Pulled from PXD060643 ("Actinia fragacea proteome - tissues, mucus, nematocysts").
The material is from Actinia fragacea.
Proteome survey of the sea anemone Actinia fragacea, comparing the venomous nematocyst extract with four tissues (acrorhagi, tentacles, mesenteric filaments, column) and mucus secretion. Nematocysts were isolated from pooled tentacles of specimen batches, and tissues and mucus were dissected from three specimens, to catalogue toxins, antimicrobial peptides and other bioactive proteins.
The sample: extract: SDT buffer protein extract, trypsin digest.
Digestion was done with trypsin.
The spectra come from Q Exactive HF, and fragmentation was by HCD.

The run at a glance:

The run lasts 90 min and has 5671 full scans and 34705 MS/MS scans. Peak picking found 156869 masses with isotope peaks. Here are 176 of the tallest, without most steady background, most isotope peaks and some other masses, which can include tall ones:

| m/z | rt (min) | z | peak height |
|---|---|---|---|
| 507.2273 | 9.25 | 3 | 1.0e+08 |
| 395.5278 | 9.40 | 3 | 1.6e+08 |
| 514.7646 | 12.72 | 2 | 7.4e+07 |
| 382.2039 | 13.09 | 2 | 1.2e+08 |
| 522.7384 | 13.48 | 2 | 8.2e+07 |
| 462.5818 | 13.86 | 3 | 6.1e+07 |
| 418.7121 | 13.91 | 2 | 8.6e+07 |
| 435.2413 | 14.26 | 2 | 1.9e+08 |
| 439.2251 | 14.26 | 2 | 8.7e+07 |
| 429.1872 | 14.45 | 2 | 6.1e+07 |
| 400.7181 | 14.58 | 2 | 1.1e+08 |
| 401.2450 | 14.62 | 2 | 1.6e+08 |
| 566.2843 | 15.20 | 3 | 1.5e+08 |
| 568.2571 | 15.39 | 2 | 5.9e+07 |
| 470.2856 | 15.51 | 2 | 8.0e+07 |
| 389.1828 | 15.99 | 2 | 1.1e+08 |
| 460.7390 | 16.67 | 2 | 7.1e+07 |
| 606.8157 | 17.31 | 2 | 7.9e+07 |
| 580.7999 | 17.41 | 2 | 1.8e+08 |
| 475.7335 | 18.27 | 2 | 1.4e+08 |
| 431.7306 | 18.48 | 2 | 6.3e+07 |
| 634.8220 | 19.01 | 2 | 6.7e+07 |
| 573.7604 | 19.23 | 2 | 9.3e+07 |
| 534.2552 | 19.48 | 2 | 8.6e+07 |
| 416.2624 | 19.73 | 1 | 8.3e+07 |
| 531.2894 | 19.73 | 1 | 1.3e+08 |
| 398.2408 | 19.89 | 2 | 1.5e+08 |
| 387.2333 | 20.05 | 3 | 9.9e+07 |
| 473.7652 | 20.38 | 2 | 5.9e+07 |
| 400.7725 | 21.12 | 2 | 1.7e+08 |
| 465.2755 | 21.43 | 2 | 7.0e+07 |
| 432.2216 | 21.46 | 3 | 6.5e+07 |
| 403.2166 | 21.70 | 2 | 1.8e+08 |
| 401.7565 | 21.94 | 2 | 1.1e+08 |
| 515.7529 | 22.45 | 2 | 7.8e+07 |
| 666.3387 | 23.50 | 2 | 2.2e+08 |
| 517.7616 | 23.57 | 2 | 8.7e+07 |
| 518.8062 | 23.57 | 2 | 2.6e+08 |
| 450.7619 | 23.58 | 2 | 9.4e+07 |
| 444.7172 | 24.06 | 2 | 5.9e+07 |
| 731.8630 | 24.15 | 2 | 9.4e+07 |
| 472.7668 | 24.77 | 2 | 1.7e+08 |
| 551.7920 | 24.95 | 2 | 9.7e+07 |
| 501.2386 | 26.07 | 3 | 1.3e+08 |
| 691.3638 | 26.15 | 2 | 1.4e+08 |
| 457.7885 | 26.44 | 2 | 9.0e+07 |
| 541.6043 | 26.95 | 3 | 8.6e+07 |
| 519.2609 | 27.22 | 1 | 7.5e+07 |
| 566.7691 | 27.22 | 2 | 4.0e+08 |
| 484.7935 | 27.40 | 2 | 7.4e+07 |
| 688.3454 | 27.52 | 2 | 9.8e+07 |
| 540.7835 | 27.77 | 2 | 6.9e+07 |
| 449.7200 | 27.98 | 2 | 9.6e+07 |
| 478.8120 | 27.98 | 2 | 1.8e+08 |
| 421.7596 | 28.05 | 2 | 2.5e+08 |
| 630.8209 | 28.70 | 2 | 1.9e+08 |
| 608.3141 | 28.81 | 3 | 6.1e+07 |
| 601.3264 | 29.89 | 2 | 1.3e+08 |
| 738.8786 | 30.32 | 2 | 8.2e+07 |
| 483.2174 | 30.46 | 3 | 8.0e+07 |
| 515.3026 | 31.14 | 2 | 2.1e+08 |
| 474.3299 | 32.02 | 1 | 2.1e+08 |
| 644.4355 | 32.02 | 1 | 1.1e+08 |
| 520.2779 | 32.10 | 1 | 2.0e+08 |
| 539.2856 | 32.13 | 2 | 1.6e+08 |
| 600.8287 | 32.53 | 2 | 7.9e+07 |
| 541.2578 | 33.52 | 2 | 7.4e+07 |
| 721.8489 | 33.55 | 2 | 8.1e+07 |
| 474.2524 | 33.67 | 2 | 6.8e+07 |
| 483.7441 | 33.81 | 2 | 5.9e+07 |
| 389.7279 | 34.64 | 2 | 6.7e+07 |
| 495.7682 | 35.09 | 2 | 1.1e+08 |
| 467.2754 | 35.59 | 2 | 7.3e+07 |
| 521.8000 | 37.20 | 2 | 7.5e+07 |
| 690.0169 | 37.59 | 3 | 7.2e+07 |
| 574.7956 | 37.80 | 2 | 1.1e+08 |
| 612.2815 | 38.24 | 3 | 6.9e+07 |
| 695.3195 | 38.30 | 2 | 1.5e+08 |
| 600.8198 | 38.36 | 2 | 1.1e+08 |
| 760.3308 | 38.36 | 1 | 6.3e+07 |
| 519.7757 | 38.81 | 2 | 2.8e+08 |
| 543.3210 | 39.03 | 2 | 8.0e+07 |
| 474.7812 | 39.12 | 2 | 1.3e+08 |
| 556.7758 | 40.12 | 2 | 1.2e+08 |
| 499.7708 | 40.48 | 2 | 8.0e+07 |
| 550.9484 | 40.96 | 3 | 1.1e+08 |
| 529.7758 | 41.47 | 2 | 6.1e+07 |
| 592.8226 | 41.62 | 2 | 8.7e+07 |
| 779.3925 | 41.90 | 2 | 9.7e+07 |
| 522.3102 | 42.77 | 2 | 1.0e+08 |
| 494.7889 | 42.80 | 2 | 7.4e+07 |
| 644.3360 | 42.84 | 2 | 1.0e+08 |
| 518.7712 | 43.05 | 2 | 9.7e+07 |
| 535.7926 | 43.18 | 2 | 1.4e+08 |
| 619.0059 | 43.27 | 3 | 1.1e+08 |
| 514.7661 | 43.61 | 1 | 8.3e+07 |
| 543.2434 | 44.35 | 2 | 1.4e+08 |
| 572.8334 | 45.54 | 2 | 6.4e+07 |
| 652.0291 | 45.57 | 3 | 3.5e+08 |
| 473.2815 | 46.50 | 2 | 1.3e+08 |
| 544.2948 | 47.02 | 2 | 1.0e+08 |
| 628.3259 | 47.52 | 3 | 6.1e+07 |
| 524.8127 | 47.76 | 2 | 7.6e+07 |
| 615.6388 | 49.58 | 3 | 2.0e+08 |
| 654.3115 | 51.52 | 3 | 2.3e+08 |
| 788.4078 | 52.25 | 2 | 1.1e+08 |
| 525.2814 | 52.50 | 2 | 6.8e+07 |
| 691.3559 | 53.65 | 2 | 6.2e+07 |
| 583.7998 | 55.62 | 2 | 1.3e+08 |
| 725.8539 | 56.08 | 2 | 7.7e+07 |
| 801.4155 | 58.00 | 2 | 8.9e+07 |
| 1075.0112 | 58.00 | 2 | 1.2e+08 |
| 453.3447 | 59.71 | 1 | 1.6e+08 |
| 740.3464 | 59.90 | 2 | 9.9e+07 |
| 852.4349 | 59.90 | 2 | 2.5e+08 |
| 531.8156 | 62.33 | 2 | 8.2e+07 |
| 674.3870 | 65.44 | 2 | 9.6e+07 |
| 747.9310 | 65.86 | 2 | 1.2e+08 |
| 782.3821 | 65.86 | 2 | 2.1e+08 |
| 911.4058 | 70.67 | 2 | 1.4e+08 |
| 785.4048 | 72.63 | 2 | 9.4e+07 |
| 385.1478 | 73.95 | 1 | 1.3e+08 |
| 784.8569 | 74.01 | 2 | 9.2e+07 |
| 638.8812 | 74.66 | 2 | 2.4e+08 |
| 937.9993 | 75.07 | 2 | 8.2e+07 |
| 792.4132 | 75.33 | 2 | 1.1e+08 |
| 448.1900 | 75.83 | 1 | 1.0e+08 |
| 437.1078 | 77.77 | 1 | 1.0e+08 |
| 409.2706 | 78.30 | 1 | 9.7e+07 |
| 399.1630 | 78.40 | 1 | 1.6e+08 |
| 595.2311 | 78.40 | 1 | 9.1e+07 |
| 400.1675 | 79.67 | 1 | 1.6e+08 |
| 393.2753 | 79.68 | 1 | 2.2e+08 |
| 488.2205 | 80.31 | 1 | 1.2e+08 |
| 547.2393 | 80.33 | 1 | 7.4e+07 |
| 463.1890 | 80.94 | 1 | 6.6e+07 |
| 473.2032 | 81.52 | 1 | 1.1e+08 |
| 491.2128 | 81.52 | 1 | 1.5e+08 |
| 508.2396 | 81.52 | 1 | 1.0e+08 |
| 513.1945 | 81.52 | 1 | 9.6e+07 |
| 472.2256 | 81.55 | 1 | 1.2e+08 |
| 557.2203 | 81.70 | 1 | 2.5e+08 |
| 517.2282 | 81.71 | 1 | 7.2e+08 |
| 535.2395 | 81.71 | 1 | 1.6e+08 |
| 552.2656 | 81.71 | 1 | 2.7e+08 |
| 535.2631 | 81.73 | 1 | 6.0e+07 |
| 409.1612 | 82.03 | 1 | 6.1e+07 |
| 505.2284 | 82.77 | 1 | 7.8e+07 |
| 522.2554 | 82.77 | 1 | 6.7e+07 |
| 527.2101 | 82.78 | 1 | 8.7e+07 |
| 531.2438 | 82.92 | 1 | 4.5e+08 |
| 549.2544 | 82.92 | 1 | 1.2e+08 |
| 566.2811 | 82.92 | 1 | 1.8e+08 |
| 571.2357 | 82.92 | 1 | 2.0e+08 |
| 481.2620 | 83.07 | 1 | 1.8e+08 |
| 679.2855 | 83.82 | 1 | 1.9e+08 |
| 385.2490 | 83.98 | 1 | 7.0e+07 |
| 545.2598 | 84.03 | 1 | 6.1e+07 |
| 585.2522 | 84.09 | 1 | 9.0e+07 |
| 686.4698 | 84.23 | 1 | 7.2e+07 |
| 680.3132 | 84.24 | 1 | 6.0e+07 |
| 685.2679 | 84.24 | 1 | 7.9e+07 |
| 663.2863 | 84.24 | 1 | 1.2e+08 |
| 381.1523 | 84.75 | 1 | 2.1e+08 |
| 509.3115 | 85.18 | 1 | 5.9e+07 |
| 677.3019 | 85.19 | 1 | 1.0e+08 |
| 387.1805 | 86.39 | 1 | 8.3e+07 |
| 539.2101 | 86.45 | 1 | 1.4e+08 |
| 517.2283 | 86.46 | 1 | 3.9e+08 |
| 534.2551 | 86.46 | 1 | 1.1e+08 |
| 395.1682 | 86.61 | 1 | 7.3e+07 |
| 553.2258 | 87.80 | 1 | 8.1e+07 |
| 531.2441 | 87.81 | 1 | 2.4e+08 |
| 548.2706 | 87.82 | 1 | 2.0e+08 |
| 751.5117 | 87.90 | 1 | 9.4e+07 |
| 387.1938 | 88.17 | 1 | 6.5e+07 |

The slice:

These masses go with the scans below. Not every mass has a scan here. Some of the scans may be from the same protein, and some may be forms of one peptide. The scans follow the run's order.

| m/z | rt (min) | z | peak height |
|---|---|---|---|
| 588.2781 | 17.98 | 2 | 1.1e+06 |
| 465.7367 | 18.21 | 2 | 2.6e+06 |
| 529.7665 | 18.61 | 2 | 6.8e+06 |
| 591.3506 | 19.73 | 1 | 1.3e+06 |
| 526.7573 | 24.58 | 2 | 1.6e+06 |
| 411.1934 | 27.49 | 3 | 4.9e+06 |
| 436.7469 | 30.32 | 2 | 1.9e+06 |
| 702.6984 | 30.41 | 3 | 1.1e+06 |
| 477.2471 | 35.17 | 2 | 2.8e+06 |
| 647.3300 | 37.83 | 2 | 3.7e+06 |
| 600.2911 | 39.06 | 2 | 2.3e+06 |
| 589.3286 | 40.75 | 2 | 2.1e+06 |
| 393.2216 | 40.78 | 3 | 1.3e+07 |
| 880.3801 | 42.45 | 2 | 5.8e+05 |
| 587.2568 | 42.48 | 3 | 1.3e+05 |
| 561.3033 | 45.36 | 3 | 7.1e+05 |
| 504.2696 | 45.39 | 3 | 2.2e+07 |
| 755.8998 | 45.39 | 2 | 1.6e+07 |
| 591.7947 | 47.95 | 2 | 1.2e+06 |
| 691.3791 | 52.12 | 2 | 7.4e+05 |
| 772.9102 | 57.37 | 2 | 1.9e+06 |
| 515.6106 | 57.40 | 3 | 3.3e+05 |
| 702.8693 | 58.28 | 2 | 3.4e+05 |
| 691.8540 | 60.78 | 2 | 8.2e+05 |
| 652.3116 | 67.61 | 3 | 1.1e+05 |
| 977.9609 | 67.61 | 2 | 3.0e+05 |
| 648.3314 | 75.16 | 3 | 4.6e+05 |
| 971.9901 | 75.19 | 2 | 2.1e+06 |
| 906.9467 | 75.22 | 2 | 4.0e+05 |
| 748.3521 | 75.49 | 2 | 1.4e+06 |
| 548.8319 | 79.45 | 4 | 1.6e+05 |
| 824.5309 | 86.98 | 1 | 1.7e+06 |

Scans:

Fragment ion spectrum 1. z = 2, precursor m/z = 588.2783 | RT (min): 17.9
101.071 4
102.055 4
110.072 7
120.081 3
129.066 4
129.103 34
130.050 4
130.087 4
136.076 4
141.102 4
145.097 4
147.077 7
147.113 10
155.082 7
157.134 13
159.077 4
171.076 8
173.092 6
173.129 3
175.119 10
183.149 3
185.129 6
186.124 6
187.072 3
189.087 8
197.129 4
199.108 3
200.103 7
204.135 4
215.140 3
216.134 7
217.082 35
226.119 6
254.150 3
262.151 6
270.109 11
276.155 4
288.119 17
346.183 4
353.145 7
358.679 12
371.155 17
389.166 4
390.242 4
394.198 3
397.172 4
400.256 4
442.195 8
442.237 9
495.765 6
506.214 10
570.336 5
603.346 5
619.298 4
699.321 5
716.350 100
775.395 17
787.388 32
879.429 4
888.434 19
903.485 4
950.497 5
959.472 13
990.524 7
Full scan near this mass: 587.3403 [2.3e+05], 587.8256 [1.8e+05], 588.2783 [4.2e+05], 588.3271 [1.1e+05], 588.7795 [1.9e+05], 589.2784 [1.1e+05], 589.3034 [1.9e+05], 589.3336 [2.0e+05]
Candidates:
- TDATAPIC(cam)GNR (99%)
Protein: ADAM10 endopeptidase (LOC116291980, A0A6P8HQW9, Actinia tenebrosa)
Interpreted peaks: int(AT-CO) at 145.097; int(AT-H2O) at 155.082; int(DA-CO) at 159.077; int(AT) at 173.092; y(1) at 175.119; int(DA) at 187.072; a(2) at 189.087; b(2) at 217.082; b(3)-H2O at 270.109; b(3) at 288.119; y(3) at 346.183; y(6)++ at 358.679; b(4)-H2O at 371.155; b(4) at 389.166; y(7)++ at 394.198; b(5)-H2O at 442.195; y(4) at 506.214; y(5) at 619.298; y(6)-NH3 at 699.321; y(6) at 716.350; y(7) at 787.388; y(8) at 888.434; y(9) at 959.472

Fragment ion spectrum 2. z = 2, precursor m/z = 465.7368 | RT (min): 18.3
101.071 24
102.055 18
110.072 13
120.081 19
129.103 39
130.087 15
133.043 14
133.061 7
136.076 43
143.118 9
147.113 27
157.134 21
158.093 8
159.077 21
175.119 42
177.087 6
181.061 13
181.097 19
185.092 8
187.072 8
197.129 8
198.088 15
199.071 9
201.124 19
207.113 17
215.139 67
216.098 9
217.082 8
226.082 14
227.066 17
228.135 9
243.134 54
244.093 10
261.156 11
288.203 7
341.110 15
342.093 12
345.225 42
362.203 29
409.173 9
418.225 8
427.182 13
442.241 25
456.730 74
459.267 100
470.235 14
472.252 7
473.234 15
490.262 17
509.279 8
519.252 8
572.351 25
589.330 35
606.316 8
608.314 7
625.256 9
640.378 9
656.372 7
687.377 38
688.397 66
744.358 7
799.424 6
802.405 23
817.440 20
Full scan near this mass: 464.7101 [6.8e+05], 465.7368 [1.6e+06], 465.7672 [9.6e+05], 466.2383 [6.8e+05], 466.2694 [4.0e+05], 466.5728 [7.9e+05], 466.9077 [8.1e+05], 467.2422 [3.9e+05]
Candidates:
- QDDINGIR (99%)
Protein: Hatching enzyme-like (LOC116291179, A0A6P8HNG7, Actinia tenebrosa)
Interpreted peaks: a(1) at 101.071; y(1)-NH3 at 158.093; y(1) at 175.119; a(2) at 216.098; b(2)-H2O at 226.082; b(2)-NH3 at 227.066; b(2) at 244.093; y(2) at 288.203; b(3)-H2O at 341.110; b(3)-NH3 at 342.093; y(3) at 345.225; y(4)-NH3 at 442.241; precursor-H2O++ at 456.730; y(4) at 459.267; y(5) at 572.351; b(6)-H2O at 625.256; y(6) at 687.377; y(7) at 802.405

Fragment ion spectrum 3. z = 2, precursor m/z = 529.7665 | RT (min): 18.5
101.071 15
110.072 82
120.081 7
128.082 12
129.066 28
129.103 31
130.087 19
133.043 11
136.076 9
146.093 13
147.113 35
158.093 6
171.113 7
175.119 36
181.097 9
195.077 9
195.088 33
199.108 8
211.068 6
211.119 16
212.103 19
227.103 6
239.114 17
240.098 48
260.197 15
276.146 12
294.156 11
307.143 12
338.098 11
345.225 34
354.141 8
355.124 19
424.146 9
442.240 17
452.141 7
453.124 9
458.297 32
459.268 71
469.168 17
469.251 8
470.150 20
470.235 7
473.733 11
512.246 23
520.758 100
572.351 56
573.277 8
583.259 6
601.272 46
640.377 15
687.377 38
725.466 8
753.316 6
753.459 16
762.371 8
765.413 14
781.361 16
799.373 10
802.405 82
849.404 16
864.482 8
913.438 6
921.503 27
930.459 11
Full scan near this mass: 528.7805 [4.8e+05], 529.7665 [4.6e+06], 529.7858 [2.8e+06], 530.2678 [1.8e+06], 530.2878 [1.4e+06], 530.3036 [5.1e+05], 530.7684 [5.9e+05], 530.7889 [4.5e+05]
Relative to scan 2, the neutral mass is about 128.06 Da heavier. Shared peaks include scan 2's y(1), y(3), y(4), y(5), y(6) and y(7).
Candidates:
- QQDDINGIR (99%)
Protein: Hatching enzyme-like (LOC116291179, A0A6P8HNG7, Actinia tenebrosa)
Interpreted peaks: a(1) at 101.071; y(1)-NH3 at 158.093; int(GI) at 171.113; y(1) at 175.119; b(2)-H2O at 239.114; b(2)-NH3 at 240.098; y(3) at 345.225; b(3)-H2O at 354.141; b(3)-NH3 at 355.124; y(4)-NH3 at 442.240; y(4) at 459.268; b(4)-H2O at 469.168; b(4)-NH3 at 470.150; precursor-H2O++ at 520.758; y(5) at 572.351; y(6) at 687.377; b(7)-H2O at 753.316; y(7) at 802.405; y(8)-NH3 at 913.438; y(8) at 930.459

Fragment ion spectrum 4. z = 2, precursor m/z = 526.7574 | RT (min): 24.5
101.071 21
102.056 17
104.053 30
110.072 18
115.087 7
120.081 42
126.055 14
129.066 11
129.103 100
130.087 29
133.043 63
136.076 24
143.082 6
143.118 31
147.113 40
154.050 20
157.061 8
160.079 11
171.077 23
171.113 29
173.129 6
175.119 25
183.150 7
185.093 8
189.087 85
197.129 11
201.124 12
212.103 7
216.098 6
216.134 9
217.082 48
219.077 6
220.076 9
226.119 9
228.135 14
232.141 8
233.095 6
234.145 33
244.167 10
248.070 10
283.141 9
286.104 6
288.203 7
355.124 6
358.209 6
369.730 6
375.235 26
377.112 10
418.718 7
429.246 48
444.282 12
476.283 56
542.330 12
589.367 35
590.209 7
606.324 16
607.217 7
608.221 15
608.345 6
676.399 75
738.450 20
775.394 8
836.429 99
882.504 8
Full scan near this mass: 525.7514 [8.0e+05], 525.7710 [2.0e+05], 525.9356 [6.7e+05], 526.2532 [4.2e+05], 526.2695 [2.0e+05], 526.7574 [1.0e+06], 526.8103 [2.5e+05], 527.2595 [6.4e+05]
Candidates:
- SEC(cam)SLTSIR (99%)
Protein: ADAM10 endopeptidase (LOC116291980, A0A6P8HQW9, Actinia tenebrosa)
Interpreted peaks: imm(E) at 102.056; imm(C(cam)) at 133.043; y(1) at 175.119; a(2) at 189.087; b(2) at 217.082; y(2) at 288.203; y(3)-NH3 at 358.209; y(3) at 375.235; b(3) at 377.112; y(7)++ at 418.718; y(4) at 476.283; y(5) at 589.367; y(6) at 676.399; y(7) at 836.429

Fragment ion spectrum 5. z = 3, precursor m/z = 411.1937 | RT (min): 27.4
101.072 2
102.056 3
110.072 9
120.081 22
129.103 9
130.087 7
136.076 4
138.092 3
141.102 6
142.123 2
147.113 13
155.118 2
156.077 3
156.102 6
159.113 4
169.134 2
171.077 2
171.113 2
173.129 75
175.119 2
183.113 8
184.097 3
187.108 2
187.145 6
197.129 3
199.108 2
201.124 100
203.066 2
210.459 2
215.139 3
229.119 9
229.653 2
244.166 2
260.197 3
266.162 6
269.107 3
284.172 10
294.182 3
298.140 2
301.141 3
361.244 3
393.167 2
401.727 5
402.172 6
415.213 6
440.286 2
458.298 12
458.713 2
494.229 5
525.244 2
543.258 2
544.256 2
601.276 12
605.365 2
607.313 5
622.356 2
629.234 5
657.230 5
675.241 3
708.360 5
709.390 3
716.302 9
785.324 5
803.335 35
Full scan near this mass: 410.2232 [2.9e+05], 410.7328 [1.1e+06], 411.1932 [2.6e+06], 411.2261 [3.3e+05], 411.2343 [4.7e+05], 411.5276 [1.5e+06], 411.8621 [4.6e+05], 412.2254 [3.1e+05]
Candidates:
- DLSLSDGEMHK (75%)
Interpreted peaks: imm(E) at 102.056; imm(H) at 110.072; y(1)-H2O at 129.103; y(1)-NH3 at 130.087; y(1) at 147.113; a(2) at 201.124; int(SD) at 203.066; b(2) at 229.119; y(2)-H2O at 266.162; int(MH) at 269.107; y(2) at 284.172; b(3)-H2O at 298.140; y(5)++ at 301.141; y(7)-H2O++ at 393.167; y(7)++ at 402.172; y(3) at 415.213; y(8)++ at 458.713; y(4) at 544.256; y(5) at 601.276; y(6) at 716.302; y(7)-H2O at 785.324; y(7) at 803.335

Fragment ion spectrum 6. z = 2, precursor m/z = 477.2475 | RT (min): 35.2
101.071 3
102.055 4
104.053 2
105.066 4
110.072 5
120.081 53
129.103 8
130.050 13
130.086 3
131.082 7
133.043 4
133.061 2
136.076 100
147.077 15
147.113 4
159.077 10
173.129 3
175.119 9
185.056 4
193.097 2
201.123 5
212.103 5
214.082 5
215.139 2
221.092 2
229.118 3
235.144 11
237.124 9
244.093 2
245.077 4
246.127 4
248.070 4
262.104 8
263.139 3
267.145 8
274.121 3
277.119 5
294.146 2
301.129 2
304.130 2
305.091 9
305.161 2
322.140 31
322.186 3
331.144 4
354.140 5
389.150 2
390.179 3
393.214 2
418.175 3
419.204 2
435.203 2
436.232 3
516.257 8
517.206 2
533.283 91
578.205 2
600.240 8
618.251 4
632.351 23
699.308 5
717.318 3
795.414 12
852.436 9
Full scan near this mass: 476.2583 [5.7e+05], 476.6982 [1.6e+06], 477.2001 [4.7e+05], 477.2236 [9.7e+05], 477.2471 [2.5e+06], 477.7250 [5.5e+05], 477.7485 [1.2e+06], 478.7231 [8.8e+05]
Candidates:
- TGYVPNFR (99%)
Protein: Hatching enzyme-like (LOC116291179, A0A6P8HNG7, Actinia tenebrosa)
Interpreted peaks: imm(F) at 120.081; a(2) at 131.082; imm(Y) at 136.076; b(2) at 159.077; y(1) at 175.119; int(GY-CO) at 193.097; int(PN) at 212.103; int(GY) at 221.092; int(YV-CO) at 235.144; int(YV) at 263.139; y(4)++ at 267.145; a(3) at 294.146; b(3)-H2O at 304.130; y(2)-NH3 at 305.161; b(3) at 322.140; y(2) at 322.186; y(3)-NH3 at 419.204; y(3) at 436.232; y(4)-NH3 at 516.257; y(4) at 533.283; y(5) at 632.351; y(6) at 795.414; y(7) at 852.436

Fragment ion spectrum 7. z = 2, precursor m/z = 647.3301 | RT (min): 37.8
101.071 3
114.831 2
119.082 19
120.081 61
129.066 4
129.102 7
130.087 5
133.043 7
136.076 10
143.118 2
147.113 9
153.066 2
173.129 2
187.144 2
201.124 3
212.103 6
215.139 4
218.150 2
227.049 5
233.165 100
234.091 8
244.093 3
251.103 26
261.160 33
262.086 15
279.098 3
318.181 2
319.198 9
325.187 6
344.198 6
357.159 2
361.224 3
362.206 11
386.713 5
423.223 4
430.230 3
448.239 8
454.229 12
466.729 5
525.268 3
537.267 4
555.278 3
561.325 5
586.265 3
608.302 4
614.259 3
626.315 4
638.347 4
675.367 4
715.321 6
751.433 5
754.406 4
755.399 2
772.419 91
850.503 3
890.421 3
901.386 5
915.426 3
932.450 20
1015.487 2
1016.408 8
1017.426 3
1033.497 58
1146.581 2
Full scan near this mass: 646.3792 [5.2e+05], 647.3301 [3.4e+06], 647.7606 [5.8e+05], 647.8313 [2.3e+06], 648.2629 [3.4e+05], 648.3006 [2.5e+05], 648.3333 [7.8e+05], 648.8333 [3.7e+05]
Candidates:
- FITC(cam)PNLETAK (99%)
Protein: Protein CutA homolog (LOC116297729, A0A6P8I2X6, Actinia tenebrosa)
Interpreted peaks: imm(F) at 120.081; y(1)-H2O at 129.102; y(1)-NH3 at 130.087; imm(C(cam)) at 133.043; y(1) at 147.113; int(IT-CO) at 187.144; y(2)-NH3 at 201.124; int(PN) at 212.103; int(IT) at 215.139; y(2) at 218.150; a(2) at 233.165; int(TC(cam)-CO) at 234.091; b(2) at 261.160; int(TC(cam)) at 262.086; y(3) at 319.198; int(PNL) at 325.187; b(3)-H2O at 344.198; b(3) at 362.206; y(7)++ at 386.713; y(4)-H2O at 430.230; y(4) at 448.239; int(PNLE) at 454.229; y(8)++ at 466.729; int(PNLET) at 555.278; y(5) at 561.325; int(PNLETA) at 626.315; y(6) at 675.367; b(6)-H2O at 715.321; y(7)-H2O at 754.406; y(7)-NH3 at 755.399; y(7) at 772.419; y(8)-NH3 at 915.426; y(8) at 932.450; y(9)-H2O at 1015.487; y(9) at 1033.497; y(10) at 1146.581

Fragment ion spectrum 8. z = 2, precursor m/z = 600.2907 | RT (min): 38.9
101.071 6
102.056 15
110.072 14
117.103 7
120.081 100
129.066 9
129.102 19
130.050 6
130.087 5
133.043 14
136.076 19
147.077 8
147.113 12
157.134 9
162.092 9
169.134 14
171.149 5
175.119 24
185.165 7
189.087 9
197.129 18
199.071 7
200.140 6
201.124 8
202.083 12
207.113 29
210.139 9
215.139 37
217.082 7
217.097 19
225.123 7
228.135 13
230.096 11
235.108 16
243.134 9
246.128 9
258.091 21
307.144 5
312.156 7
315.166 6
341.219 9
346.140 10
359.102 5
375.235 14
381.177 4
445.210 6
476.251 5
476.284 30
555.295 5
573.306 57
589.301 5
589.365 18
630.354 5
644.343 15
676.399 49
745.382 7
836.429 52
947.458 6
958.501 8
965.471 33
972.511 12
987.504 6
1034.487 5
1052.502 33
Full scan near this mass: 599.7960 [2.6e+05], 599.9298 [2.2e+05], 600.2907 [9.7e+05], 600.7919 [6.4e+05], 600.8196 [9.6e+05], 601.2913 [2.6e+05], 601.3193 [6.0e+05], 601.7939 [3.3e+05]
Relative to scan 4, the neutral mass is about 147.07 Da heavier. The peaks in common include that scan's y(1), y(3), y(4), y(5), y(6) and y(7).
Candidates:
- FSEC(cam)SLTSIR (99%)
Protein: ADAM10 endopeptidase (LOC116291980, A0A6P8HQW9, Actinia tenebrosa)
Interpreted peaks: imm(E) at 102.056; imm(F) at 120.081; imm(C(cam)) at 133.043; y(1) at 175.119; int(TS) at 189.087; int(LT-H2O) at 197.129; int(SE-H2O) at 199.071; int(SL) at 201.124; a(2) at 207.113; int(LT) at 215.139; int(SE) at 217.082; b(2)-H2O at 217.097; b(2) at 235.108; b(3)-H2O at 346.140; y(3) at 375.235; y(4) at 476.284; y(5) at 589.365; y(6) at 676.399; y(7) at 836.429; y(8)-H2O at 947.458; y(8) at 965.471; y(9)-H2O at 1034.487; y(9) at 1052.502

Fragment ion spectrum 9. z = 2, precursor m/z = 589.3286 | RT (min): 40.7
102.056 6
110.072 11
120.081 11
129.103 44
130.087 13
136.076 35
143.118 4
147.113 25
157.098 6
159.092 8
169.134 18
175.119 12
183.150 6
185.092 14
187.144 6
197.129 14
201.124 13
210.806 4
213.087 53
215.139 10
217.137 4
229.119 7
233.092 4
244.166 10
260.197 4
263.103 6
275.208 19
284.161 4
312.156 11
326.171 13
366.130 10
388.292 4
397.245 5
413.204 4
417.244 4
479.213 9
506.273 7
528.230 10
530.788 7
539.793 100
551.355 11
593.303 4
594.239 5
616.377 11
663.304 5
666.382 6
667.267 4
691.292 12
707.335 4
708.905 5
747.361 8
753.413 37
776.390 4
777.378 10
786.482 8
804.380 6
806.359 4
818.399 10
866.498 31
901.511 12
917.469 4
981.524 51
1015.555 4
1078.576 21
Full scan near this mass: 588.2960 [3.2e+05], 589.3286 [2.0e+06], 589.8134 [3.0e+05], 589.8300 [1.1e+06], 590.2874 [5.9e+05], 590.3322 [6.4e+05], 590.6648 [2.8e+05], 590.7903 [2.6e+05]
Candidates:
- VPDISDYIKK (99%)
Protein: Protein CutA homolog (LOC116297729, A0A6P8I2X6, Actinia tenebrosa)
Interpreted peaks: y(1)-H2O at 129.103; y(1)-NH3 at 130.087; imm(Y) at 136.076; y(1) at 147.113; a(2) at 169.134; int(PD-CO) at 185.092; b(2) at 197.129; int(IS) at 201.124; int(PD) at 213.087; int(DI) at 229.119; y(2) at 275.208; a(3) at 284.161; b(3) at 312.156; int(PDI) at 326.171; int(SDY) at 366.130; y(3) at 388.292; int(PDIS) at 413.204; int(ISDY) at 479.213; int(PDISD) at 528.230; y(9)-H2O++ at 530.788; y(9)++ at 539.793; y(4) at 551.355; y(5) at 666.382; int(PDISDY) at 691.292; y(6) at 753.413; y(7) at 866.498; y(8) at 981.524; y(9) at 1078.576

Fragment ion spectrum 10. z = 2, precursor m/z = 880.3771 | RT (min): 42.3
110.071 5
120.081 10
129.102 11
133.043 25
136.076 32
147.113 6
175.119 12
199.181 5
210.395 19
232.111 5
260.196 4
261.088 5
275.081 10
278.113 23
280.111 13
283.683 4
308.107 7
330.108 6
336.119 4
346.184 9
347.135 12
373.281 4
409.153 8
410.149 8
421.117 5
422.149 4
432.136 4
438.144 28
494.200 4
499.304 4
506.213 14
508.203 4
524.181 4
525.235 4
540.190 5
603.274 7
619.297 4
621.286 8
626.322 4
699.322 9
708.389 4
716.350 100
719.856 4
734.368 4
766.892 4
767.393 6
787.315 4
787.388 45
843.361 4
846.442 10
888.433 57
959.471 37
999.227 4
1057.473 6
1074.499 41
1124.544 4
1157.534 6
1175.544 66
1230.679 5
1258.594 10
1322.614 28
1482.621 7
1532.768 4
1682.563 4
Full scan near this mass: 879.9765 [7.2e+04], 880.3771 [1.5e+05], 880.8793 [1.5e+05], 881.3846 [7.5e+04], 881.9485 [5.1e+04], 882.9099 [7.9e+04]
Against scan 1, this peptide measures about 584.20 Da heavier. Shared peaks include scan 1's y(1), y(3), y(4), y(5), y(6), y(7), y(8) and y(9).
Candidates:
- YNC(cam)FTDATAPIC(cam)GNR (90%)
Protein: ADAM10 endopeptidase (LOC116291980, A0A6P8HQW9, Actinia tenebrosa)
Interpreted peaks: imm(F) at 120.081; imm(C(cam)) at 133.043; imm(Y) at 136.076; y(1) at 175.119; b(2)-NH3 at 261.088; int(NC(cam)) at 275.081; b(2) at 278.113; int(C(cam)F-CO) at 280.111; int(C(cam)F) at 308.107; y(3) at 346.184; int(C(cam)FT) at 409.153; a(3) at 410.149; b(3)-NH3 at 421.117; int(NC(cam)F) at 422.149; b(3) at 438.144; y(4) at 506.213; int(C(cam)FTD) at 524.181; y(5) at 619.297; y(6)-NH3 at 699.322; y(6) at 716.350; y(7) at 787.388; y(8) at 888.433; y(9) at 959.471; y(10)-NH3 at 1057.473; y(10) at 1074.499; y(11)-H2O at 1157.534; y(11) at 1175.544; y(12) at 1322.614

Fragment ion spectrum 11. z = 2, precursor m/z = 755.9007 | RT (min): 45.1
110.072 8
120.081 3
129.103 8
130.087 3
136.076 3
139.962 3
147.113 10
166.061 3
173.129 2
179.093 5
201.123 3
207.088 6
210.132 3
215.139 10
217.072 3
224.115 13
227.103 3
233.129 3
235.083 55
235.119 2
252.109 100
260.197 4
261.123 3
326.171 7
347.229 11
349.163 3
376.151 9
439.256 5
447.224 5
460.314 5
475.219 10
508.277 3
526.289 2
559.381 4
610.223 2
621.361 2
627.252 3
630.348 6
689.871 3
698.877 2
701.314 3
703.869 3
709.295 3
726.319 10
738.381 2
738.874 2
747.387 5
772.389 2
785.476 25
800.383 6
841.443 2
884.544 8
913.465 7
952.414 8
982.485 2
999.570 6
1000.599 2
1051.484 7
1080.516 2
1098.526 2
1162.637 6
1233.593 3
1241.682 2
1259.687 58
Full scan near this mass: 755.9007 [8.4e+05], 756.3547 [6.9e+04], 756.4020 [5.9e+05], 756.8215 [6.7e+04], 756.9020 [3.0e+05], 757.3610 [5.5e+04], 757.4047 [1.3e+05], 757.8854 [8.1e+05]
Candidates:
- NHPYDVPEVISLK (99%)
Protein: Protein CutA homolog (LOC116297729, A0A6P8I2X6, Actinia tenebrosa)
Interpreted peaks: imm(H) at 110.072; y(1)-H2O at 129.103; y(1)-NH3 at 130.087; imm(Y) at 136.076; y(1) at 147.113; int(IS-CO) at 173.129; int(IS) at 201.123; a(2) at 224.115; int(PE) at 227.103; int(PY-CO) at 233.129; b(2)-NH3 at 235.083; int(HP) at 235.119; b(2) at 252.109; y(2) at 260.197; int(PY) at 261.123; int(VPE) at 326.171; y(3) at 347.229; b(3) at 349.163; int(PYD) at 376.151; int(PEVI) at 439.256; y(4) at 460.314; int(PYDV) at 475.219; int(PEVIS) at 526.289; y(5) at 559.381; b(5)-NH3 at 610.223; b(5) at 627.252; y(11)++ at 630.348; y(12)-H2O++ at 689.871; y(12)++ at 698.877; int(PYDVPE) at 701.314; b(6)-NH3 at 709.295; b(6) at 726.319; precursor-NH3++ at 747.387; y(7) at 785.476; y(8) at 884.544; b(8) at 952.414; y(9) at 999.570; b(9) at 1051.484; y(10) at 1162.637; b(11)-H2O at 1233.593; y(11)-H2O at 1241.682; y(11) at 1259.687

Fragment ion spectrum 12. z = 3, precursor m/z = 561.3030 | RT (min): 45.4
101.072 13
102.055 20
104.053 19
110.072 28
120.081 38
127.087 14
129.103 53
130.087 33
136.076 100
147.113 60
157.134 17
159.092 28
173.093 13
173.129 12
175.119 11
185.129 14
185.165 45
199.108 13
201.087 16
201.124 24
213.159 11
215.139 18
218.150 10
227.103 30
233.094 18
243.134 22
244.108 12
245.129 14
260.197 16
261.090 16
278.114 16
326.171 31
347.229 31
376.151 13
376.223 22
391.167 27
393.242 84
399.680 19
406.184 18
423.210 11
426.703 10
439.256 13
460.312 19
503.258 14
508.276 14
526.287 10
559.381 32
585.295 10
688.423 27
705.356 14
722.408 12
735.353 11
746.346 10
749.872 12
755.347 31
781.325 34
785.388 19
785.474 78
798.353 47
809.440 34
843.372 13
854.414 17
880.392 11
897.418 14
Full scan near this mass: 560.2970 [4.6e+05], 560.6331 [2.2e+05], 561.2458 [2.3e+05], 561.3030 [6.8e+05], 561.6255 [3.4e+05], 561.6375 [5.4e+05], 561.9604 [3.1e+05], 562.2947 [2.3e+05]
Relative to scan 11, the neutral mass is about 171.10 Da heavier. The peaks in common include that scan's y(1), y(2), y(3), y(4), y(5) and y(7). Moved by the same mass: scan 11's b(2) to 423.210 (b(3) here), b(5) to 798.353 (b(6) here), b(6) to 897.418 (b(7) here).
Candidates:
- (carb)-KNHPYDVPEVISLK (80%)
Protein: Protein CutA homolog (LOC116297729, A0A6P8I2X6, Actinia tenebrosa), if the peptide is right
Interpreted peaks: imm(E) at 102.055; imm(H) at 110.072; y(1)-H2O at 129.103; y(1)-NH3 at 130.087; imm(Y) at 136.076; y(1) at 147.113; int(IS-CO) at 173.129; int(VI-CO) at 185.165; int(PE-CO) at 199.108; int(IS) at 201.124; int(VI) at 213.159; int(PE) at 227.103; y(2) at 260.197; int(VPE) at 326.171; y(3) at 347.229; int(PYD) at 376.151; b(6)-NH3++ at 391.167; y(7)++ at 393.242; b(6)++ at 399.680; b(3)-NH3 at 406.184; b(3) at 423.210; int(PEVI) at 439.256; y(4) at 460.312; int(PEVIS) at 526.287; y(5) at 559.381; y(6) at 688.423; b(6)-NH3 at 781.325; y(7) at 785.474; b(6) at 798.353; b(7)-NH3 at 880.392; b(7) at 897.418

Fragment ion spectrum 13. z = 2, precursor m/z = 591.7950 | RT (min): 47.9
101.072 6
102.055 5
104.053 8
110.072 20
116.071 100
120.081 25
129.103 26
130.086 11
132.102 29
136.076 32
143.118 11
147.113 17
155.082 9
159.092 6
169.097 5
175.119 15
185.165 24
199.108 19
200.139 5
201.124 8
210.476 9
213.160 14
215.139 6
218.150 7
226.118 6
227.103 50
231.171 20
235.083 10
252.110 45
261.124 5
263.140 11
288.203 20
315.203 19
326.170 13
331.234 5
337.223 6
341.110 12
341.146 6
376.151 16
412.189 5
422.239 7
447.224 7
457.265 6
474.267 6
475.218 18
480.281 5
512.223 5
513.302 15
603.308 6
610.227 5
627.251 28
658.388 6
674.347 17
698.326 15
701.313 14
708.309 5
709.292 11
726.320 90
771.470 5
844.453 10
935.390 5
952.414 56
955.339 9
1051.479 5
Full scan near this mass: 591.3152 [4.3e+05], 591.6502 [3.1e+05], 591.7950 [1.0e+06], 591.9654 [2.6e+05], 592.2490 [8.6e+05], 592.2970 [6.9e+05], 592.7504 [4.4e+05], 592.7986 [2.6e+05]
Relative to scan 11, this peptide measures about 328.21 Da lighter. Recurring here: scan 11's b(2), b(5), b(6), b(8) and b(9). Shifted by that mass: scan 11's y(4) to 132.102 (y(1) here), y(5) to 231.171 (y(2) here), y(7) to 457.265 (y(4) here).
Candidates:
- NHPYDVPEVI (99%)
Protein: Protein CutA homolog (LOC116297729, A0A6P8I2X6, Actinia tenebrosa)
Interpreted peaks: imm(E) at 102.055; imm(H) at 110.072; y(1) at 132.102; imm(Y) at 136.076; y(2)-H2O at 213.160; y(2) at 231.171; b(2)-NH3 at 235.083; b(2) at 252.110; int(VPE) at 326.170; int(PYD) at 376.151; b(7)++ at 412.189; y(4) at 457.265; int(PYDV) at 475.218; b(4) at 512.223; b(5)-NH3 at 610.227; b(5) at 627.251; a(6) at 698.326; int(PYDVPE) at 701.313; b(6)-H2O at 708.309; b(6)-NH3 at 709.292; b(6) at 726.320; b(8)-NH3 at 935.390; b(8) at 952.414; b(9) at 1051.479

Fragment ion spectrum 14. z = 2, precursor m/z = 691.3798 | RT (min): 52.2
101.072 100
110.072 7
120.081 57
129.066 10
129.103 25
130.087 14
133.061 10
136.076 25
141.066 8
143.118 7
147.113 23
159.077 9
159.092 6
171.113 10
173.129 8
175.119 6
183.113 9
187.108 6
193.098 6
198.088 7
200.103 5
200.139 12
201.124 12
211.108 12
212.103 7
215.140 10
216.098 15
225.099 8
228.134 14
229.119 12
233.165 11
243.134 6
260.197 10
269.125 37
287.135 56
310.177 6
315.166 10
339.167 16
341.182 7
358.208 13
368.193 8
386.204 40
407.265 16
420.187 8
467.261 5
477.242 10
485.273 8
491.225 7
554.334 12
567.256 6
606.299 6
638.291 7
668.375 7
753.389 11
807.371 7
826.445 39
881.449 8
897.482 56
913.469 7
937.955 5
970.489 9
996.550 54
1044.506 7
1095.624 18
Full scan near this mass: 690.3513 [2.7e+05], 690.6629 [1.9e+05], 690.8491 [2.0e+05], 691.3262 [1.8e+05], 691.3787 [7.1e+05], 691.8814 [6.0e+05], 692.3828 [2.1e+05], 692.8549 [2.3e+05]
Candidates:
- ASQVVAGTNFFIK (99%)
Protein: Cystatin-B-like (LOC116289937, A0A6P8HAV4, Actinia tenebrosa)
Interpreted peaks: imm(Q) at 101.072; imm(F) at 120.081; int(AG) at 129.066; y(1)-H2O at 129.103; y(1)-NH3 at 130.087; b(2)-H2O at 141.066; int(VA-CO) at 143.118; y(1) at 147.113; b(2) at 159.077; int(VA) at 171.113; int(SQ-H2O) at 198.088; int(QV-CO) at 200.139; int(SQ) at 216.098; int(QV) at 228.134; y(2) at 260.197; b(3)-H2O at 269.125; b(3) at 287.135; int(SQV) at 315.166; a(4) at 358.208; b(4)-H2O at 368.193; b(4) at 386.204; y(3) at 407.265; int(GTNF) at 420.187; b(5)-H2O at 467.261; b(5) at 485.273; y(4) at 554.334; y(5) at 668.375; y(7) at 826.445; y(8) at 897.482; y(9) at 996.550; y(10) at 1095.624

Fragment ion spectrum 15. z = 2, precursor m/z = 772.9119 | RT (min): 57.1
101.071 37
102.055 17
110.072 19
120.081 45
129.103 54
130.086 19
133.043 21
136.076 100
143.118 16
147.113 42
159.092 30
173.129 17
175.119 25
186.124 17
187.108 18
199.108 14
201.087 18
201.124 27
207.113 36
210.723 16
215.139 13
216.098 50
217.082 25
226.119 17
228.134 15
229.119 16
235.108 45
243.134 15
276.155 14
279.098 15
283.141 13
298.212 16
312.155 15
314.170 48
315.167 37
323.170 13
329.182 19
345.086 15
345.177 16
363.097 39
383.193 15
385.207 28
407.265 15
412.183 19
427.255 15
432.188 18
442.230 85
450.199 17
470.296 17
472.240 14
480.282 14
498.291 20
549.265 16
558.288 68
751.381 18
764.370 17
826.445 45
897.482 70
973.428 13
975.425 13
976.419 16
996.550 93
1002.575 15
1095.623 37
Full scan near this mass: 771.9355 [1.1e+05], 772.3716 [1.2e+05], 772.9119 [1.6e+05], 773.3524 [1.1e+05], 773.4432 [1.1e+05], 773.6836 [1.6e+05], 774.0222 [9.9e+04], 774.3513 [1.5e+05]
Compared with scan 14, the neutral mass is about 163.06 Da heavier. Shared peaks include that scan's y(1), y(3), y(7), y(8), y(9) and y(10). Shifted by that mass: scan 14's b(3) to 450.199 (b(4) here), b(4) to 549.265 (b(5) here).
Candidates:
- YASQVVAGTNFFIK (99%)
Protein: Cystatin-B-like (LOC116289937, A0A6P8HAV4, Actinia tenebrosa)
Interpreted peaks: imm(Q) at 101.071; imm(F) at 120.081; y(1)-H2O at 129.103; y(1)-NH3 at 130.086; imm(Y) at 136.076; y(1) at 147.113; a(2) at 207.113; int(VAG) at 228.134; b(2) at 235.108; int(SQV) at 315.167; int(VAGT) at 329.182; y(3) at 407.265; b(4)-H2O at 432.188; b(4) at 450.199; b(5) at 549.265; y(7) at 826.445; y(8) at 897.482; y(9) at 996.550; y(10) at 1095.623

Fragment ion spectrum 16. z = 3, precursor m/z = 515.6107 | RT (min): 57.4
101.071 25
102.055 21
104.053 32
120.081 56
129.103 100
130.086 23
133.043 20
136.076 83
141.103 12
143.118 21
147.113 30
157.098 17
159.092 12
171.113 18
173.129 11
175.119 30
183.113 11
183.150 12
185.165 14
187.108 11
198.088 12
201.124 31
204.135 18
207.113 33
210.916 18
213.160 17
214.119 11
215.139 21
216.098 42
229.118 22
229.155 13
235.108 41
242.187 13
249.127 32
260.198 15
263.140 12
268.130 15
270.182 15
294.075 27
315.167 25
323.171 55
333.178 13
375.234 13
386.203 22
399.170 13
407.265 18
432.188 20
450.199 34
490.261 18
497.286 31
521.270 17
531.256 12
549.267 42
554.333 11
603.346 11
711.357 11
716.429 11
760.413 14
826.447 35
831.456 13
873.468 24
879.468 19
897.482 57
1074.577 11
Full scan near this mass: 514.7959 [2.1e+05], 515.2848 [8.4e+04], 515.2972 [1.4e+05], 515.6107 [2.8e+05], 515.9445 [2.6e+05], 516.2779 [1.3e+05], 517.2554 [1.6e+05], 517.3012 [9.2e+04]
Same neutral mass as scan 15, at another charge and at about the same time. The peaks in common include that scan's b(2), b(4), b(5), y(1), y(3), y(7) and y(8).
Candidates:
- YASQVVAGTNFFIK (99%)
Protein: Cystatin-B-like (LOC116289937, A0A6P8HAV4, Actinia tenebrosa)
Interpreted peaks: imm(Q) at 101.071; imm(F) at 120.081; y(1)-H2O at 129.103; y(1)-NH3 at 130.086; imm(Y) at 136.076; y(1) at 147.113; y(3)++ at 204.135; a(2) at 207.113; b(2) at 235.108; y(2)-H2O at 242.187; y(2) at 260.198; int(VVA) at 270.182; int(SQV) at 315.167; int(ASQV) at 386.203; y(3) at 407.265; b(4)-H2O at 432.188; b(4) at 450.199; y(9)-NH3++ at 490.261; a(5) at 521.270; b(5)-H2O at 531.256; b(5) at 549.267; y(4) at 554.333; y(7) at 826.447; y(8)-H2O at 879.468; y(8) at 897.482

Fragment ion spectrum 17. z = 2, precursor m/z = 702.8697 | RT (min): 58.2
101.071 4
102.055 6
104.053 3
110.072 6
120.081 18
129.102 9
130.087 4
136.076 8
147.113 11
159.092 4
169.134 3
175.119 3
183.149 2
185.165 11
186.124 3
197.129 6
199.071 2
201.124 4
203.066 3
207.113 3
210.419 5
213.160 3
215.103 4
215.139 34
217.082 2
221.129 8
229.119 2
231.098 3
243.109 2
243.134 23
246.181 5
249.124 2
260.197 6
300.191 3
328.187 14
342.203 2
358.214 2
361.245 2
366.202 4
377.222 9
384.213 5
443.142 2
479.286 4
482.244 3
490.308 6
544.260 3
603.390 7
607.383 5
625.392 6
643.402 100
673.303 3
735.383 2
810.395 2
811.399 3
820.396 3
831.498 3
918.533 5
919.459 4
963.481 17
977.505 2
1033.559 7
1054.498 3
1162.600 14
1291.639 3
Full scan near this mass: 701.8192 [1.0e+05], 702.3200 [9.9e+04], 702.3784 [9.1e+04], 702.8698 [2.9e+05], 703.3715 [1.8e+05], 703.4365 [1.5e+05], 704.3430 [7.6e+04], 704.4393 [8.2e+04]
Candidates:
- LEEDSEVLLMVK (99%)
Protein: Protein CutA homolog (LOC116297729, A0A6P8I2X6, Actinia tenebrosa)
Interpreted peaks: imm(E) at 102.055; imm(M) at 104.053; y(1)-H2O at 129.102; y(1)-NH3 at 130.087; y(1) at 147.113; a(2) at 215.139; b(2) at 243.134; y(2) at 246.181; int(EVL) at 342.203; int(LLM) at 358.214; y(3) at 377.222; y(4) at 490.308; y(5) at 603.390; y(7) at 831.498; y(8) at 918.533; y(9) at 1033.559; y(10) at 1162.600; y(11) at 1291.639

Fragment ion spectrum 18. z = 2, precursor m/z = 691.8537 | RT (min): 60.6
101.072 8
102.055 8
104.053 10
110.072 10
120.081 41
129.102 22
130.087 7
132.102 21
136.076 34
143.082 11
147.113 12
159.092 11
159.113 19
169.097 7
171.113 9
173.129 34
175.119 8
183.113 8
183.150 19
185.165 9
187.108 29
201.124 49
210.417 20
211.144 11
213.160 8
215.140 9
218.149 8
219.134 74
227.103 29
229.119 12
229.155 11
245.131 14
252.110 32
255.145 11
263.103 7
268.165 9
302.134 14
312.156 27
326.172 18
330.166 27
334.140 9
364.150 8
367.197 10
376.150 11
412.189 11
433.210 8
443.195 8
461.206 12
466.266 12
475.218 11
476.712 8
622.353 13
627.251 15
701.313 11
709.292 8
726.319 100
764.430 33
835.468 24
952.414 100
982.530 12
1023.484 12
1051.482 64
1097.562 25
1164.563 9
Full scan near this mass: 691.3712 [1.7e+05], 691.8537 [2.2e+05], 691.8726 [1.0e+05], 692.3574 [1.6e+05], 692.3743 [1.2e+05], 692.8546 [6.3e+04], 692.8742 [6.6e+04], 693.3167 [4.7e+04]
Compared with scan 11, the neutral mass is about 128.09 Da lighter. The peaks in common include scan 11's b(2), b(5), b(6), b(8) and b(9). Moved by the same mass: scan 11's y(2) to 132.102 (y(1) here), y(3) to 219.134 (y(2) here).
Candidates:
- NHPYDVPEVISL (99%)
Protein: Protein CutA homolog (LOC116297729, A0A6P8I2X6, Actinia tenebrosa)
Interpreted peaks: imm(E) at 102.055; imm(H) at 110.072; y(1) at 132.102; imm(Y) at 136.076; int(VI-CO) at 185.165; y(2)-H2O at 201.124; int(VI) at 213.160; y(2) at 219.134; int(PE) at 227.103; int(EV) at 229.119; b(2) at 252.110; int(DVP) at 312.156; int(VPE) at 326.172; int(PYD) at 376.150; b(7)++ at 412.189; int(PYDV) at 475.218; b(8)++ at 476.712; b(5) at 627.251; int(PYDVPE) at 701.313; b(6)-NH3 at 709.292; b(6) at 726.319; b(8) at 952.414; a(9) at 1023.484; b(9) at 1051.482; b(10) at 1164.563

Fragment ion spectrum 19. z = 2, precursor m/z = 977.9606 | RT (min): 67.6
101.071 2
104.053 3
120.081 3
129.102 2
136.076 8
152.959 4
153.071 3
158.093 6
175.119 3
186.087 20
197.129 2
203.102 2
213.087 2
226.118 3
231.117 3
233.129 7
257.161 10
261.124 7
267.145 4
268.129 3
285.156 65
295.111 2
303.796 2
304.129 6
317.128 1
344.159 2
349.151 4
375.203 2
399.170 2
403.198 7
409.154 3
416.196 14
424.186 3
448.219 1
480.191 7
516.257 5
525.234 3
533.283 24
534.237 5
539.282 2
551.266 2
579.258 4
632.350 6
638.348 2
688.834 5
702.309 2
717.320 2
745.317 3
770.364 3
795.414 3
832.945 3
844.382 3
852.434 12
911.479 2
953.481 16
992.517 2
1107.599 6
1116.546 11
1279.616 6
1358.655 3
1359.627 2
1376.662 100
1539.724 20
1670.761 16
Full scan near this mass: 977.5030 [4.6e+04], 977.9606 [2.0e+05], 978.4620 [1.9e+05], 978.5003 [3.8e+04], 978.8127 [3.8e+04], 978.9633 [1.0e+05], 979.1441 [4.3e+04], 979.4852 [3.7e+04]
Against scan 6, the neutral mass is about 1001.43 Da heavier. Recurring here: scan 6's y(1), y(4), y(5), y(6) and y(7).
Candidates:
- NAVMYPYYTGYVPNFR (99%)
Protein: Hatching enzyme-like (LOC116291179, A0A6P8HNG7, Actinia tenebrosa)
Interpreted peaks: imm(M) at 104.053; imm(F) at 120.081; imm(Y) at 136.076; a(2) at 158.093; y(1) at 175.119; b(2) at 186.087; int(VP) at 197.129; int(VM) at 231.117; int(YP-CO) at 233.129; a(3) at 257.161; int(YP) at 261.124; b(3)-H2O at 267.145; b(3)-NH3 at 268.129; b(3) at 285.156; int(MY) at 295.111; b(4)-NH3 at 399.170; b(4) at 416.196; int(YPY) at 424.186; y(4)-NH3 at 516.257; int(PYYT) at 525.234; y(4) at 533.283; a(5) at 551.266; b(5) at 579.258; y(5) at 632.350; y(11)++ at 688.834; int(PYYTGY) at 745.317; y(12)++ at 770.364; y(6) at 795.414; y(7) at 852.434; y(8) at 953.481; y(9) at 1116.546; y(10) at 1279.616; y(11)-H2O at 1358.655; y(11)-NH3 at 1359.627; y(11) at 1376.662; y(12) at 1539.724; y(13) at 1670.761

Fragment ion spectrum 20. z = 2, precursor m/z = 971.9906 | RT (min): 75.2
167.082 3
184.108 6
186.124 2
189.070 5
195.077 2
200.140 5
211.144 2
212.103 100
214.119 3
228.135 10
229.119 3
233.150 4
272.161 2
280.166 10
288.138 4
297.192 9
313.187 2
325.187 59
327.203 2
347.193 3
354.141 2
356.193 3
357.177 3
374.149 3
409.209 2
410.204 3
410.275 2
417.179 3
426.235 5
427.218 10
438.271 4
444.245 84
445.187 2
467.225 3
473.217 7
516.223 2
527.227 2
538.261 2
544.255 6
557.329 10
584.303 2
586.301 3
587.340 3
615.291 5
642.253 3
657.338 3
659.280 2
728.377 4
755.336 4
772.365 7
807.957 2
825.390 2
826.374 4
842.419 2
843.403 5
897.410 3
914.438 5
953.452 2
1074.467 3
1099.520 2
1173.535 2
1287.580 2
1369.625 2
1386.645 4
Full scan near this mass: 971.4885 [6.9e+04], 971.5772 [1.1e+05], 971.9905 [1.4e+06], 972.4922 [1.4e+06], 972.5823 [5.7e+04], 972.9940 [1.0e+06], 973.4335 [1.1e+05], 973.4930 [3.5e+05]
Candidates:
- GMVEQNLAAC(cam)VNVIPNIT (99%)
Protein: Protein CutA homolog (LOC116297729, A0A6P8I2X6, Actinia tenebrosa)
Interpreted peaks: b(2) at 189.070; y(2) at 233.150; b(3) at 288.138; int(VNV) at 313.187; int(IPN) at 325.187; int(NVI) at 327.203; y(3) at 347.193; int(QNL) at 356.193; int(VEQ) at 357.177; int(C(cam)VN) at 374.149; b(4) at 417.179; y(4)-H2O at 426.235; y(4)-NH3 at 427.218; int(IPNI) at 438.271; y(4) at 444.245; int(AC(cam)VN) at 445.187; int(C(cam)VNV) at 473.217; b(5)-H2O at 527.227; y(5) at 557.329; b(6)-NH3 at 642.253; b(6) at 659.280; b(7)-NH3 at 755.336; b(7) at 772.365; b(8)-H2O at 825.390; b(8)-NH3 at 826.374; b(8) at 843.403; b(9)-NH3 at 897.410; b(9) at 914.438; b(10) at 1074.467; b(11) at 1173.535; b(12) at 1287.580; b(13)-NH3 at 1369.625; b(13) at 1386.645

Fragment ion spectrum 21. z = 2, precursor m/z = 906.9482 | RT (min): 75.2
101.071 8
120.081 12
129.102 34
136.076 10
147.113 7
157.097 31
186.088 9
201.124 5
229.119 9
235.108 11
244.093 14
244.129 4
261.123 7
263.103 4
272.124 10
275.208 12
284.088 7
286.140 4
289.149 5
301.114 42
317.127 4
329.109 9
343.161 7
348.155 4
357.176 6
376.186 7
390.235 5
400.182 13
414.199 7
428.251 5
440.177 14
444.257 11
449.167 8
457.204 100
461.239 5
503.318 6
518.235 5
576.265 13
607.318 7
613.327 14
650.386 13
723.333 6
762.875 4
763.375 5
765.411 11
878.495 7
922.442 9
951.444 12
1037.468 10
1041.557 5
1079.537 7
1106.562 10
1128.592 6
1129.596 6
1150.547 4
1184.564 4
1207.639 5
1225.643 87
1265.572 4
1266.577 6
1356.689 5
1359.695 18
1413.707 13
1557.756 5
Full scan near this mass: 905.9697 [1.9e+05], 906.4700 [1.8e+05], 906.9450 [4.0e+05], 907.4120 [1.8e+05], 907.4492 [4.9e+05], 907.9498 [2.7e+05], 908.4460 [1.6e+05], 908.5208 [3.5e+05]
Candidates:
- (carb)-IDQGMPSYLDFLDKK (90%)
Protein: Protein CutA homolog (LOC116297729, A0A6P8I2X6, Actinia tenebrosa)
Interpreted peaks: imm(Q) at 101.071; imm(F) at 120.081; a(1) at 129.102; imm(Y) at 136.076; y(1) at 147.113; b(1) at 157.097; int(QG) at 186.088; int(LD-CO) at 201.124; int(LD) at 229.119; int(DF-CO) at 235.108; int(DQ) at 244.093; a(2) at 244.129; int(DF) at 263.103; b(2) at 272.124; y(2) at 275.208; int(DQG) at 301.114; int(QGM) at 317.127; int(PSY) at 348.155; int(LDF) at 376.186; y(3) at 390.235; b(3) at 400.182; b(4)-NH3 at 440.177; b(4) at 457.204; int(PSYL) at 461.239; y(4) at 503.318; int(PSYLD) at 576.265; y(10)++ at 613.327; y(5) at 650.386; int(PSYLDF) at 723.333; y(13)-NH3++ at 762.875; y(13)-NH3++ 13C at 763.375; y(6) at 765.411; y(7) at 878.495; y(8) at 1041.557; y(9) at 1128.592; y(9) 13C at 1129.596; y(10)-H2O at 1207.639; y(10) at 1225.643; y(11) at 1356.689; y(12) at 1413.707

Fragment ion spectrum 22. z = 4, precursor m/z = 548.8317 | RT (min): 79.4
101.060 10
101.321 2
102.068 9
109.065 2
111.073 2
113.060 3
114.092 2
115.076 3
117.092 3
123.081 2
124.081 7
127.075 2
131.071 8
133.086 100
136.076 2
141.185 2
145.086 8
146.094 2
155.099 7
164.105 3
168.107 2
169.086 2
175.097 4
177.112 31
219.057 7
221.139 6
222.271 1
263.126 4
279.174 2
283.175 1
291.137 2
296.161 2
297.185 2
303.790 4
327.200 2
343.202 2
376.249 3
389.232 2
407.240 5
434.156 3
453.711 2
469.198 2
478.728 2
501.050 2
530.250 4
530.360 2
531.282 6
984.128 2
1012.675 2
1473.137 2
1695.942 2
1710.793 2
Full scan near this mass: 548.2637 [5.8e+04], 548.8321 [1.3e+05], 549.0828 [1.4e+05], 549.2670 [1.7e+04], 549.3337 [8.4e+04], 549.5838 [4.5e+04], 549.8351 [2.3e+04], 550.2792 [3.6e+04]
Candidates: no reliable match

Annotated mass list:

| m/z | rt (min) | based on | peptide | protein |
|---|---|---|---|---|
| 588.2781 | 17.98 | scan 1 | TDATAPIC(cam)GNR | ADAM10 endopeptidase (A0A6P8HQW9) |
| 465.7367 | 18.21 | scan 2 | QDDINGIR | Hatching enzyme-like (A0A6P8HNG7) |
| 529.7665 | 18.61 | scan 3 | QQDDINGIR | Hatching enzyme-like (A0A6P8HNG7) |
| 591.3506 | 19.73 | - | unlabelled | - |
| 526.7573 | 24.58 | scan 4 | SEC(cam)SLTSIR | ADAM10 endopeptidase (A0A6P8HQW9) |
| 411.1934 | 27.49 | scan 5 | DLSLSDGEMHK (uncertain) | - |
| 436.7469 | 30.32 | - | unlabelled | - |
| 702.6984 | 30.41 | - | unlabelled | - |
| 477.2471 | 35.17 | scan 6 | TGYVPNFR | Hatching enzyme-like (A0A6P8HNG7) |
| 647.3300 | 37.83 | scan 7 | FITC(cam)PNLETAK | Protein CutA homolog (A0A6P8I2X6) |
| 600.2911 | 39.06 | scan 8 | FSEC(cam)SLTSIR | ADAM10 endopeptidase (A0A6P8HQW9) |
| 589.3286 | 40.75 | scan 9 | VPDISDYIKK | Protein CutA homolog (A0A6P8I2X6) |
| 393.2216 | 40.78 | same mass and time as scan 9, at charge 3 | VPDISDYIKK | Protein CutA homolog (A0A6P8I2X6) |
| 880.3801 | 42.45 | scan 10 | YNC(cam)FTDATAPIC(cam)GNR | ADAM10 endopeptidase (A0A6P8HQW9) |
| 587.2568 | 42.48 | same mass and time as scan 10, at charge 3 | YNC(cam)FTDATAPIC(cam)GNR | ADAM10 endopeptidase (A0A6P8HQW9) |
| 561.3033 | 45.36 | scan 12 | (carb)-KNHPYDVPEVISLK (uncertain) | Protein CutA homolog (A0A6P8I2X6), if the peptide is right |
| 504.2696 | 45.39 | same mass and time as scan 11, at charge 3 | NHPYDVPEVISLK | Protein CutA homolog (A0A6P8I2X6) |
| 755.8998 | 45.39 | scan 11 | NHPYDVPEVISLK | Protein CutA homolog (A0A6P8I2X6) |
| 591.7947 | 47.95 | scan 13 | NHPYDVPEVI | Protein CutA homolog (A0A6P8I2X6) |
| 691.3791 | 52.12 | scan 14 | ASQVVAGTNFFIK | Cystatin-B-like (A0A6P8HAV4) |
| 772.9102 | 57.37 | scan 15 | YASQVVAGTNFFIK | Cystatin-B-like (A0A6P8HAV4) |
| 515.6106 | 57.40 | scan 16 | YASQVVAGTNFFIK | Cystatin-B-like (A0A6P8HAV4) |
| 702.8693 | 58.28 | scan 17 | LEEDSEVLLMVK | Protein CutA homolog (A0A6P8I2X6) |
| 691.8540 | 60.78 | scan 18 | NHPYDVPEVISL | Protein CutA homolog (A0A6P8I2X6) |
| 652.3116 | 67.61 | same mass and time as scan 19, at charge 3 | NAVMYPYYTGYVPNFR | Hatching enzyme-like (A0A6P8HNG7) |
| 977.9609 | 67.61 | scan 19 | NAVMYPYYTGYVPNFR | Hatching enzyme-like (A0A6P8HNG7) |
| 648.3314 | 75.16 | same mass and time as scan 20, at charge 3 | GMVEQNLAAC(cam)VNVIPNIT | Protein CutA homolog (A0A6P8I2X6) |
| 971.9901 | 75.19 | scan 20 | GMVEQNLAAC(cam)VNVIPNIT | Protein CutA homolog (A0A6P8I2X6) |
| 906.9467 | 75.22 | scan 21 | (carb)-IDQGMPSYLDFLDKK | Protein CutA homolog (A0A6P8I2X6) |
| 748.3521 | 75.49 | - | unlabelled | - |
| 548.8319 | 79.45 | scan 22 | unlabelled | - |
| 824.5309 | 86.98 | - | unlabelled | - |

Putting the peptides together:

- Scans 1, 4, 8 and 10: 4 peptides of ADAM10 endopeptidase (LOC116291980, A0A6P8HQW9, Actinia tenebrosa). These scans cover residues 411-420 and 431-445 of its 723 residues.
- Scans 2, 3, 6 and 19: 4 peptides of Hatching enzyme-like (LOC116291179, A0A6P8HNG7, Actinia tenebrosa). These scans cover residues 226-241 and 243-251 of its 301 residues.
- Scans 7, 9, 11, 13, 17, 18, 20 and 21: 8 peptides of Protein CutA homolog (LOC116297729, A0A6P8I2X6, Actinia tenebrosa). These scans cover residues 37-47, 52-69, 78-89 and 95-132 of its 139 residues. Scan 12 may belong here too.
- Scans 14, 15 and 16: 2 peptides of Cystatin-B-like (LOC116289937, A0A6P8HAV4, Actinia tenebrosa). These scans cover residues 43-56 of its 98 residues.